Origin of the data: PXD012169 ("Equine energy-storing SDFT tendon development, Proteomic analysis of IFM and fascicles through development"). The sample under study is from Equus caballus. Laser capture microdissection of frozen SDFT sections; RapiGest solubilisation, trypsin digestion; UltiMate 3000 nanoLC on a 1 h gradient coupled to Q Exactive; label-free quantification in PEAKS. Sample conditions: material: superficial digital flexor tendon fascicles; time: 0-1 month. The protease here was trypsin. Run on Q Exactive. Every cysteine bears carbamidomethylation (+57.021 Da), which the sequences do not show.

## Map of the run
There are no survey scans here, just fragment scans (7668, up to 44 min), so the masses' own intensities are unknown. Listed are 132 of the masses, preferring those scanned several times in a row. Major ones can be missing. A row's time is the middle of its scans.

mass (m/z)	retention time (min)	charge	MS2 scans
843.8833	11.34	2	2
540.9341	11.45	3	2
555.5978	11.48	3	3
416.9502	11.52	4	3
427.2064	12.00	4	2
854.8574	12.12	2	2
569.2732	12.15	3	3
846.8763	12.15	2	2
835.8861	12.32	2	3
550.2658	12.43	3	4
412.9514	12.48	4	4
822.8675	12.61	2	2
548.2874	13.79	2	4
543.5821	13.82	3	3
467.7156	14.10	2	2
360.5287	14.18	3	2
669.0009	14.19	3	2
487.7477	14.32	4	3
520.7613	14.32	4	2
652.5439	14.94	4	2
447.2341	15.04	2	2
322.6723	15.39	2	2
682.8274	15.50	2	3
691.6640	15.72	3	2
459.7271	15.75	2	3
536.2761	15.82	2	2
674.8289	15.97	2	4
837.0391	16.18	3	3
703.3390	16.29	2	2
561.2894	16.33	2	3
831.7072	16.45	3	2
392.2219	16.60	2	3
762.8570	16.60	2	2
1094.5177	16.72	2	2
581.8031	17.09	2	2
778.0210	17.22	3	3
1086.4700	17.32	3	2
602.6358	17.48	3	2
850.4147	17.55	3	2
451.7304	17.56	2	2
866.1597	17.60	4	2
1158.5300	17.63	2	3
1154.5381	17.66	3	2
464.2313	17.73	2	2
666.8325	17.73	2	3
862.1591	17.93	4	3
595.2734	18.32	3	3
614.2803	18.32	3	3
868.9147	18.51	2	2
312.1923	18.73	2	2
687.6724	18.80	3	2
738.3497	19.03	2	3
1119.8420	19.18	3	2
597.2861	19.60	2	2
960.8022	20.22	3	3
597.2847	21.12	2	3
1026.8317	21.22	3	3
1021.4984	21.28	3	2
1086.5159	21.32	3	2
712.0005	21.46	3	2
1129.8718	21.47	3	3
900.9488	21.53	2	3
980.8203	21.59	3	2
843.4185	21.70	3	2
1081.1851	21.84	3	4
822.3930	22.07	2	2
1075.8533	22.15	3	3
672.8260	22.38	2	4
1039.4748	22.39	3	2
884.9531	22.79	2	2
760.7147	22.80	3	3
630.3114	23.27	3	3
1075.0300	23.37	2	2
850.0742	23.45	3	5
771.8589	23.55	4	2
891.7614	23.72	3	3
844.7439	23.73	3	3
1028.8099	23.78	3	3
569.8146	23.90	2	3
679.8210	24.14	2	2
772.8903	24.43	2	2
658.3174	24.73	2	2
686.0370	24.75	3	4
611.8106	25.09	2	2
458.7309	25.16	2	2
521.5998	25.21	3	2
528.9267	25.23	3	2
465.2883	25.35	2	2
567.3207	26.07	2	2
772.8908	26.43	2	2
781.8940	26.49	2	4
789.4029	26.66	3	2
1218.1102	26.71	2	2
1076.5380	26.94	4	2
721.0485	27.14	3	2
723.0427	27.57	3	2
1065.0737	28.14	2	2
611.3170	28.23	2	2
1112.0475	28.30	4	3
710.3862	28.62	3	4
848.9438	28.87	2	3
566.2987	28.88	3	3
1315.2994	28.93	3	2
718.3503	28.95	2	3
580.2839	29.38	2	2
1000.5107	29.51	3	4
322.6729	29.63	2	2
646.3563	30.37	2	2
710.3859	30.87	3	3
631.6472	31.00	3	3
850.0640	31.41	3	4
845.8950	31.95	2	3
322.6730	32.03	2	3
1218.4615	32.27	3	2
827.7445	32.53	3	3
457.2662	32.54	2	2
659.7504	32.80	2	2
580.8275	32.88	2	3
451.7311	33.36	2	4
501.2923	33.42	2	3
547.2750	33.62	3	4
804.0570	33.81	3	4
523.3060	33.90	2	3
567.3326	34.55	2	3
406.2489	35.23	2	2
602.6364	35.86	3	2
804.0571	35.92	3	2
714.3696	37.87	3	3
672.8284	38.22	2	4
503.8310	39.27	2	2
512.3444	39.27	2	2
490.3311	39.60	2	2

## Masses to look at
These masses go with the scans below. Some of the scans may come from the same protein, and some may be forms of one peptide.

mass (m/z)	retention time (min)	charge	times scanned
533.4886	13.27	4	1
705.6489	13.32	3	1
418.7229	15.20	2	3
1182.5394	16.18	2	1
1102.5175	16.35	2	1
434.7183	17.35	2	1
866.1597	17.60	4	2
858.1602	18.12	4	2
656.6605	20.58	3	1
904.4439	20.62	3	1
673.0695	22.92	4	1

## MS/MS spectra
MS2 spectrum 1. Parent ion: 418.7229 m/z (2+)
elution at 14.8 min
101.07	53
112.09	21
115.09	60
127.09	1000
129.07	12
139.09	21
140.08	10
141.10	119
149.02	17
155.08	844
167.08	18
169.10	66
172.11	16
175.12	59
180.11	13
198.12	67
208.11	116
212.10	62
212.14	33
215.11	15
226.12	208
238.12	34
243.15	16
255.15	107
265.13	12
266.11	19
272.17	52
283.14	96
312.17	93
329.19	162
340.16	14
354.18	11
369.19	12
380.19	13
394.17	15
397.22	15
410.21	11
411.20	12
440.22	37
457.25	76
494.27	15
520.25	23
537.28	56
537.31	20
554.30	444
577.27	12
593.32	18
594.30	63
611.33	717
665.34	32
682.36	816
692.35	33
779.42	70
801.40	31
Candidates:
* GPAGPQGPR (0.99)
From: Collagen type I alpha 1 chain (COL1A1, A0A9L0RB71)
Ion assignments:
mz,ion
101.07,imm Q
112.09,imm R-NH3
127.09,a2
129.07,internal AG
141.10,internal PA-CO
155.08,b2
169.10,internal PA
175.12,y1
198.12,a3
208.11,b3-H2O
226.12,b3
255.15,y2-NH3
265.13,b4-H2O
272.17,y2
283.14,b4
312.17,y3-NH3
329.19,y3
340.16,internal GPQG
354.18,internal AGPQ
380.19,b5
410.21,parent-NH3++
440.22,y4-NH3
457.25,y4
537.28,y5-NH3
554.30,y5
594.30,y6-NH3
611.33,y6
665.34,y7-NH3
682.36,y7
779.42,y8

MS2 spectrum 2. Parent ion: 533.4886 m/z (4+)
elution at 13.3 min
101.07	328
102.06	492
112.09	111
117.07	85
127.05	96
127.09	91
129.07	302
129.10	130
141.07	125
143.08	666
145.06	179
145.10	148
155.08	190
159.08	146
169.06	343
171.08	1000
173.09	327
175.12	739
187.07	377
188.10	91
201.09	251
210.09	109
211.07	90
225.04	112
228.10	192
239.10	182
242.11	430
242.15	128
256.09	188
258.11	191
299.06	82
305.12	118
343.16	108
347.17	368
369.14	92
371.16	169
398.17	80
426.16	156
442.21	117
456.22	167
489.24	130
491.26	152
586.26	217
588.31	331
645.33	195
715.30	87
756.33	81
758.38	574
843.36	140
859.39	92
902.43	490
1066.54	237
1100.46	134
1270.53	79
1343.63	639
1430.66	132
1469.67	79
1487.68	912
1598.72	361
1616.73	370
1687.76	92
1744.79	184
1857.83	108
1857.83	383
Candidates:
* EGSP(ox)GAEGSP(ox)GRDGSP(ox)GP(ox)KGDR (0.75)
From: Collagen type I alpha 1 chain (COL1A1, A0A9L0RB71), if the peptide is right
Ion assignments:
mz,ion
101.07,internal GA-CO
102.06,a1
112.09,imm R-NH3
117.07,internal GS-CO
127.05,internal GS-H2O
129.07,internal GA
143.08,internal P(ox)G-CO
145.06,internal GS
159.08,a2
169.06,b2-H2O
171.08,internal P(ox)G
173.09,internal SP(ox)-CO
175.12,y1
187.07,b2
201.09,internal SP(ox)
242.11,internal P(ox)GA
242.15,internal P(ox)K
256.09,b3-H2O
258.11,internal GSP(ox)
347.17,y3
369.14,b4-H2O
371.16,internal P(ox)GAE
426.16,b5-H2O
442.21,internal P(ox)GRD
586.26,internal P(ox)GRDGS
588.31,y5
645.33,y6
758.38,y7
902.43,y9
1343.63,y13
1430.66,y14
1469.67,y15-H2O
1487.68,y15
1598.72,y16-H2O
1616.73,y16
1687.76,y17
1744.79,y18
1857.83,y19

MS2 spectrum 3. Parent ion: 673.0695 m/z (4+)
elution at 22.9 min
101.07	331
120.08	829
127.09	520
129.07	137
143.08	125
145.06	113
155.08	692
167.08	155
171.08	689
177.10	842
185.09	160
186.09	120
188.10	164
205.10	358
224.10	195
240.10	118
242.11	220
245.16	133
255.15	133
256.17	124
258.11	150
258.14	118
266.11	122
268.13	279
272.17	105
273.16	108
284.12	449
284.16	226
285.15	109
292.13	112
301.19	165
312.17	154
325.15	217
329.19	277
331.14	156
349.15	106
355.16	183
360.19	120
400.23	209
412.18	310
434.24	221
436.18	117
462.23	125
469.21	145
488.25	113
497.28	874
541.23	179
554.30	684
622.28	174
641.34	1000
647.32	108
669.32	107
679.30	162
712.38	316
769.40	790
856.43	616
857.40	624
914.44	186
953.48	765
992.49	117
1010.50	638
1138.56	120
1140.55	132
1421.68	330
Candidates:
* GFSGLQGPP(ox)GPP(ox)GSPGEQGPSGASGPAGPR (0.40)
* GFSGLQGPP(ox)GPPGSP(ox)GEQGPSGASGPAGPR (0.25)
The fragments leave the site open.
From: Collagen type I alpha 1 chain (COL1A1, A0A9L0RB71), if the peptide is right
Ion assignments (first sequence):
mz,ion
101.07,imm Q
120.08,imm F
127.09,internal GP-CO
129.07,internal GA
143.08,internal P(ox)G-CO
145.06,internal SG
155.08,internal GP
167.08,internal SP-H2O
171.08,internal P(ox)G
177.10,a2
185.09,internal SP
186.09,internal QG
205.10,b2
224.10,internal GSP-H2O
240.10,internal EQ-H2O
242.11,internal GSP
255.15,y2-NH3
258.11,internal EQ
258.14,internal SGL
266.11,internal PGE-H2O
268.13,internal GPP(ox)
272.17,y2
284.12,internal PGE
292.13,b3
312.17,y3-NH3
325.15,internal GPP(ox)G
329.19,y3
331.14,b4-H2O
349.15,b4
355.16,internal PP(ox)GS
400.23,y4
412.18,internal PGEQ
434.24,a5
462.23,b5
469.21,internal PGEQG
497.28,y5
541.23,internal P(ox)GSPGE
554.30,y6
641.34,y7
647.32,b7
712.38,y8
769.40,y9
856.43,y10
914.44,b10
953.48,y11
992.49,y12-H2O
1010.50,y12
1138.56,y13
1421.68,y16

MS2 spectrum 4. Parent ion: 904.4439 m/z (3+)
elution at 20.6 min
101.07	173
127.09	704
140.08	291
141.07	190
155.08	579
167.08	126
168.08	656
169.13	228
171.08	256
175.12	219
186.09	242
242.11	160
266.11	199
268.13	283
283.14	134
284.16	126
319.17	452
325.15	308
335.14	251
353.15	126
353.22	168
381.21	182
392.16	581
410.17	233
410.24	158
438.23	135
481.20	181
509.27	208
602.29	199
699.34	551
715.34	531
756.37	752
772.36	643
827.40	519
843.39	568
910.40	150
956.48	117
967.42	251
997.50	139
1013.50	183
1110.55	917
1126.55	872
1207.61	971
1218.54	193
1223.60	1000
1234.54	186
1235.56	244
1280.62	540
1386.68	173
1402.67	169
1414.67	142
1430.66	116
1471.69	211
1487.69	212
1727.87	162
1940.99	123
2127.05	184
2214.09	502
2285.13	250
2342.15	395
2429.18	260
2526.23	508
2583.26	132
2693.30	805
Candidates:
* QGPSGASGERGPPGPVGPP(ox)GLAGP(ox)PGESGR (0.45)
* QGPSGASGERGPPGPVGPP(ox)GLAGPP(ox)GESGR (0.15)
The fragments leave the site open.
From: Collagen type I alpha 1 chain (COL1A1, A0A9L0RB71), if the peptide is right
Ion assignments (first sequence):
mz,ion
101.07,a1
127.09,internal GP-CO
155.08,internal GP
168.08,b2-H2O
171.08,internal P(ox)G
175.12,y1
186.09,b2
242.11,internal GPS
266.11,b3-NH3
268.13,internal GPP(ox)
283.14,b3
284.16,internal P(ox)GL
319.17,y3
325.15,internal GPP(ox)G
353.15,b4-NH3
381.21,internal PP(ox)GL
410.17,b5-NH3
481.20,b6-NH3
509.27,internal PP(ox)GLAG
602.29,y6
715.34,y7
772.36,y8
843.39,y9
910.40,b10-NH3
956.48,y10
967.42,b11-NH3
1013.50,y11
1126.55,y12
1218.54,b14-NH3
1223.60,y13
1280.62,y14
1414.67,b16-NH3
1471.69,b17-NH3
1727.87,y19
1940.99,y21
2127.05,y23
2214.09,y24
2285.13,y25
2342.15,y26
2429.18,y27
2526.23,y28
2583.26,y29

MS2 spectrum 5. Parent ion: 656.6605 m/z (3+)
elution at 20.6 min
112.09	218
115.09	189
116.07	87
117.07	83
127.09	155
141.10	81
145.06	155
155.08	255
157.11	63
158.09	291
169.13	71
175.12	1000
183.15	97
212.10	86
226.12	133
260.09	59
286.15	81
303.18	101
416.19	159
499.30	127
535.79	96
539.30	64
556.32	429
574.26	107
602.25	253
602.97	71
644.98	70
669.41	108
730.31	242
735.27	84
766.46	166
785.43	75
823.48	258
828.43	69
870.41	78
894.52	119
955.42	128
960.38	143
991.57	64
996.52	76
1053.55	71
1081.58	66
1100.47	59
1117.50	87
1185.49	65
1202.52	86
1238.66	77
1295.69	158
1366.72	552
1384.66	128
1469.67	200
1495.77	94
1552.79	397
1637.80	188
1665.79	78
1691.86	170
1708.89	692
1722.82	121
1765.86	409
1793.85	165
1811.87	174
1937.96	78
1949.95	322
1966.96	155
Candidates: no confident match

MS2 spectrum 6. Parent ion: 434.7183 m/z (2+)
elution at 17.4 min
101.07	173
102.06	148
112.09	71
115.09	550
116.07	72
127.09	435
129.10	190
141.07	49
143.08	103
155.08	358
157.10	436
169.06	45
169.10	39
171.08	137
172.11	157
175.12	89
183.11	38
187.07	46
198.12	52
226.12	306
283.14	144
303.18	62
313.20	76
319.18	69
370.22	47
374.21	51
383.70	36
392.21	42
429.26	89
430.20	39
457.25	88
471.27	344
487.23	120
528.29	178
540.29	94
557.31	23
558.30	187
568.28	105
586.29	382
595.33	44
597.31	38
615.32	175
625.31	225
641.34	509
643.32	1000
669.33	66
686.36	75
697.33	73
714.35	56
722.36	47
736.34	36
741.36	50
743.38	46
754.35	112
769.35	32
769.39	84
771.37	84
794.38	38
Candidates:
* GPAGP(ox)QGP(ox)R (0.45)
From: Collagen type I alpha 1 chain (COL1A1, A0A9L0RB71), if the peptide is right
Ion assignments:
mz,ion
101.07,imm Q
112.09,imm R-NH3
127.09,a2
155.08,b2
175.12,y1
198.12,a3
226.12,b3
283.14,b4
586.29,y5
643.32,y6
697.33,y7-NH3
714.35,y7
794.38,y8-NH3

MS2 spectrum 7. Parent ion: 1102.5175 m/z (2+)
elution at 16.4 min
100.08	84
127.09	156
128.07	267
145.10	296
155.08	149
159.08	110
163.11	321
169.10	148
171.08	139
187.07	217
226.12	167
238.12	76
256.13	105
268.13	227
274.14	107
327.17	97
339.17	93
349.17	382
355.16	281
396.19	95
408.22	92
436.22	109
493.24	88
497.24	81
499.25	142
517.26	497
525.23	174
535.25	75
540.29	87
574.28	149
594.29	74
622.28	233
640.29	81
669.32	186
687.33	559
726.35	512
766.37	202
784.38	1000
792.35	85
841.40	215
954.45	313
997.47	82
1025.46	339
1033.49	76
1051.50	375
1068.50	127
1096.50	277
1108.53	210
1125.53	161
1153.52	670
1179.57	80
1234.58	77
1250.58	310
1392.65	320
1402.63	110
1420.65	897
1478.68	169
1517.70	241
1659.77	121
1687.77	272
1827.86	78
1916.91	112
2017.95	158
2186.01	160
Candidates: unassigned

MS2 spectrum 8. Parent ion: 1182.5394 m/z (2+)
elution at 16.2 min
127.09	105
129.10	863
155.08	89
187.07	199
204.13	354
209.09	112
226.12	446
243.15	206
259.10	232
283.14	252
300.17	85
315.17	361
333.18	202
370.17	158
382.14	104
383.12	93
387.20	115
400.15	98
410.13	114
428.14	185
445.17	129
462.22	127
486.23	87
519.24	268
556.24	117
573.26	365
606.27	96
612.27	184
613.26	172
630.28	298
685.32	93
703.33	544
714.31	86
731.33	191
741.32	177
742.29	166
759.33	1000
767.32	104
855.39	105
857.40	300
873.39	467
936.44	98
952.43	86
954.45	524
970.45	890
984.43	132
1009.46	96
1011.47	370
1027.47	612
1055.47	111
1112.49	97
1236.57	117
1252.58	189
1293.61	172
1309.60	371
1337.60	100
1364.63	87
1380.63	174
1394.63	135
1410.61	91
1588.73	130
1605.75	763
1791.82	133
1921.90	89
Candidates:
* GESGNKGEPGAAGPQGPP(ox)GPSGEEGK (0.75)
From: Collagen type I alpha 2 chain (COL1A2, F6RTI8), if the peptide is right
Ion assignments:
mz,ion
127.09,internal PG-CO
129.10,y1-H2O
155.08,internal PG
187.07,b2
204.13,y2
226.12,internal PQ
243.15,internal NK
259.10,internal SGN
283.14,internal GPQ
300.17,internal GNK
315.17,y3-H2O
333.18,y3
387.20,internal SGNK
428.14,b5-NH3
445.17,b5
462.22,y4
519.24,y5
556.24,b6-NH3
573.26,b6
606.27,y6
612.27,b7-H2O
613.26,b7-NH3
630.28,b7
685.32,y7-H2O
703.33,y7
731.33,a8
741.32,b8-H2O
759.33,b8
855.39,y9-H2O
873.39,y9
952.43,y10-H2O
970.45,y10
984.43,b11
1009.46,y11-H2O
1027.47,y11
1055.47,b12
1112.49,b13
1252.58,y13
1309.60,y14
1337.60,b15
1380.63,y15
1394.63,b16
1588.73,y18-NH3
1605.75,y18
1791.82,y20

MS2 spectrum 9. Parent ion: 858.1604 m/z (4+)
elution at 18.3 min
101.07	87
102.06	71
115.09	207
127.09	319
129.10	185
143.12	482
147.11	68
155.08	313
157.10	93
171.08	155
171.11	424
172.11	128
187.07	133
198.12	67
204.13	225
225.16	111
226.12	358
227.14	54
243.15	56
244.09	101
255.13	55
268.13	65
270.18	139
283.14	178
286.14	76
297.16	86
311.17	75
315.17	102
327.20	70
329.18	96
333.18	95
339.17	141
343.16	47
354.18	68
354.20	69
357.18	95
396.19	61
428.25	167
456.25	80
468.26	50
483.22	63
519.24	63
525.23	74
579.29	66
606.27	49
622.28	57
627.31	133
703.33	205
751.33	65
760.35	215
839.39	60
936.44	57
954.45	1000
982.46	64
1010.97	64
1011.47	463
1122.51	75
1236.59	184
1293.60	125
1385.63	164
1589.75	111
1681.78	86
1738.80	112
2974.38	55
Candidates:
* GLVGEP(ox)GPAGSKGESGNKGEP(ox)GAAGPQGPPGPSGEEGK (0.30)
* GLVGEP(ox)GP(ox)AGSKGESGNKGEPGAAGPQGPPGPSGEEGK (0.05)
The fragments leave the site open.
From: Collagen type I alpha 2 chain (COL1A2, F6RTI8), if the peptide is right
Ion assignments (first sequence):
mz,ion
101.07,imm Q
102.06,imm E
127.09,internal GP-CO
129.10,y1-H2O
143.12,a2
147.11,y1
155.08,internal GP
157.10,internal VG
171.08,internal P(ox)G
171.11,b2
187.07,internal GE
198.12,internal PQ-CO
204.13,y2
226.12,internal PQ
243.15,internal NK
268.13,internal P(ox)GP
270.18,b3
283.14,internal GPQ
286.14,internal VGE
297.16,internal AAGP
315.17,y3-H2O
327.20,b4
333.18,y3
339.17,internal P(ox)GPA
343.16,y7-H2O++
354.18,internal AGPQ
396.19,internal P(ox)GPAG
428.25,a5
456.25,b5
483.22,internal P(ox)GPAGS
519.24,y5
525.23,internal PGPSGE
606.27,y6
703.33,y7
760.35,y8
839.39,y9-H2O
936.44,y10-H2O
954.45,y10
1011.47,y11
1122.51,y12-NH3
1236.59,y13
1293.60,y14
2974.38,y33

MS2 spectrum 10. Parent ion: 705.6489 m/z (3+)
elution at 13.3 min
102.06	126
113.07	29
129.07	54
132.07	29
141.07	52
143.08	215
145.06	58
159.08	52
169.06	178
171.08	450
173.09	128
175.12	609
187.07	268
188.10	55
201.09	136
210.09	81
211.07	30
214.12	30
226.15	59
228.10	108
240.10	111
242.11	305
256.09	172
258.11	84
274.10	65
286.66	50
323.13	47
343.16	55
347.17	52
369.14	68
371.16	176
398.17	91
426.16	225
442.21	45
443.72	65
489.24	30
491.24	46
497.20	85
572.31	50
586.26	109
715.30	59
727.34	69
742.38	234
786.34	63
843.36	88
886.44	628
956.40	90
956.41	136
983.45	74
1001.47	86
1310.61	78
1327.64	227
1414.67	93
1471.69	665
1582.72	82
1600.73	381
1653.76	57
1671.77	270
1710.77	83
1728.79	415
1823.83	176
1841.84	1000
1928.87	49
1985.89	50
Candidates:
* EGSP(ox)GAEGSP(ox)GRDGSP(ox)GPKGDR (0.75)
From: Collagen type I alpha 1 chain (COL1A1, A0A9L0RB71), if the peptide is right
Ion assignments:
mz,ion
102.06,a1
129.07,internal GA
143.08,internal P(ox)G-CO
145.06,internal GS
159.08,a2
169.06,b2-H2O
171.08,internal P(ox)G
173.09,internal SP(ox)-CO
175.12,y1
187.07,b2
201.09,internal SP(ox)
226.15,internal PK
240.10,internal GSP(ox)-H2O
242.11,internal P(ox)GA
256.09,b3-H2O
258.11,internal GSP(ox)
274.10,b3
286.66,y5++
347.17,y3
369.14,b4-H2O
371.16,internal P(ox)GAE
426.16,b5-H2O
442.21,internal P(ox)GRD
443.72,y9++
497.20,b6-H2O
572.31,y5
586.26,internal P(ox)GRDGS
727.34,y15-H2O++
742.38,y7
886.44,y9
983.45,y10-H2O
1001.47,y10
1310.61,y13-NH3
1327.64,y13
1414.67,y14
1471.69,y15
1582.72,y16-H2O
1600.73,y16
1653.76,y17-H2O
1671.77,y17
1710.77,y18-H2O
1728.79,y18
1823.83,y19-H2O
1841.84,y19
1928.87,y20
1985.89,y21

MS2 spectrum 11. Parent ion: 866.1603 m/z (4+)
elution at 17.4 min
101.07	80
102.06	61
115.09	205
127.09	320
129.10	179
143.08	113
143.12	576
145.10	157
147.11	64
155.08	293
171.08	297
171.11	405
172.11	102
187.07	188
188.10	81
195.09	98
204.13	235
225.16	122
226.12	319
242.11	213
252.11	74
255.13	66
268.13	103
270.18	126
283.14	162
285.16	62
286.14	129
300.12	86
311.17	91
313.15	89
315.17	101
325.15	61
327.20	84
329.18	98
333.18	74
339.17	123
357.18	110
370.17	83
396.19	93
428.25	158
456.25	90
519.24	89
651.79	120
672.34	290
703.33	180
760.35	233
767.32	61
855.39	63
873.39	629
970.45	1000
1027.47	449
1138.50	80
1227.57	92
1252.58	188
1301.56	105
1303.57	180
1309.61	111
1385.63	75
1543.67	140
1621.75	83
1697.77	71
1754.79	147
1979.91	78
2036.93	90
Candidates:
* GLVGEP(ox)GP(ox)AGSKGESGNKGEP(ox)GAAGPQGPP(ox)GPSGEEGK (0.30)
From: Collagen type I alpha 2 chain (COL1A2, F6RTI8), if the peptide is right
Ion assignments:
mz,ion
101.07,imm Q
102.06,imm E
115.09,internal AA-CO
127.09,internal GP-CO
129.10,y1-H2O
143.08,internal AA
143.12,a2
147.11,y1
155.08,internal GP
171.08,internal P(ox)G
171.11,b2
187.07,internal GE
204.13,y2
226.12,internal PQ
242.11,internal GP(ox)A
268.13,internal GPP(ox)
270.18,b3
283.14,internal GPQ
286.14,internal VGE
300.12,internal GEP(ox)
313.15,internal P(ox)GAA
315.17,y3-H2O
325.15,internal GPP(ox)G
327.20,b4
333.18,y3
370.17,internal P(ox)GAAG
396.19,internal QGPP(ox)
428.25,a5
456.25,b5
519.24,y5
703.33,y7
760.35,y8
855.39,y9-H2O
873.39,y9
970.45,y10
1027.47,y11
1138.50,y12-NH3
1252.58,y13
1309.61,y14
1621.75,y18

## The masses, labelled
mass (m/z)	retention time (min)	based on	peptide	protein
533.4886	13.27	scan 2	EGSP(ox)GAEGSP(ox)GRDGSP(ox)GP(ox)KGDR (uncertain)	COL1A1, if the peptide is right
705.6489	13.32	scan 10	EGSP(ox)GAEGSP(ox)GRDGSP(ox)GPKGDR (uncertain)	COL1A1, if the peptide is right
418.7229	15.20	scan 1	GPAGPQGPR	COL1A1
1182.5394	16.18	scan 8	GESGNKGEPGAAGPQGPP(ox)GPSGEEGK (uncertain)	COL1A2, if the peptide is right
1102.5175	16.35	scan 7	unknown	-
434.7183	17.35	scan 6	GPAGP(ox)QGP(ox)R (only a guess)	COL1A1, if the peptide is right
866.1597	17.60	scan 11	GLVGEP(ox)GP(ox)AGSKGESGNKGEP(ox)GAAGPQGPP(ox)GPSGEEGK (only a guess)	COL1A2, if the peptide is right
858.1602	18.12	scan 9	GLVGEP(ox)GPAGSKGESGNKGEP(ox)GAAGPQGPPGPSGEEGK (only a guess)	COL1A2, if the peptide is right
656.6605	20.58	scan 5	unknown	-
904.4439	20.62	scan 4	QGPSGASGERGPPGPVGPP(ox)GLAGP(ox)PGESGR (only a guess)	COL1A1, if the peptide is right
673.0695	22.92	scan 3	GFSGLQGPP(ox)GPP(ox)GSPGEQGPSGASGPAGPR (only a guess)	COL1A1, if the peptide is right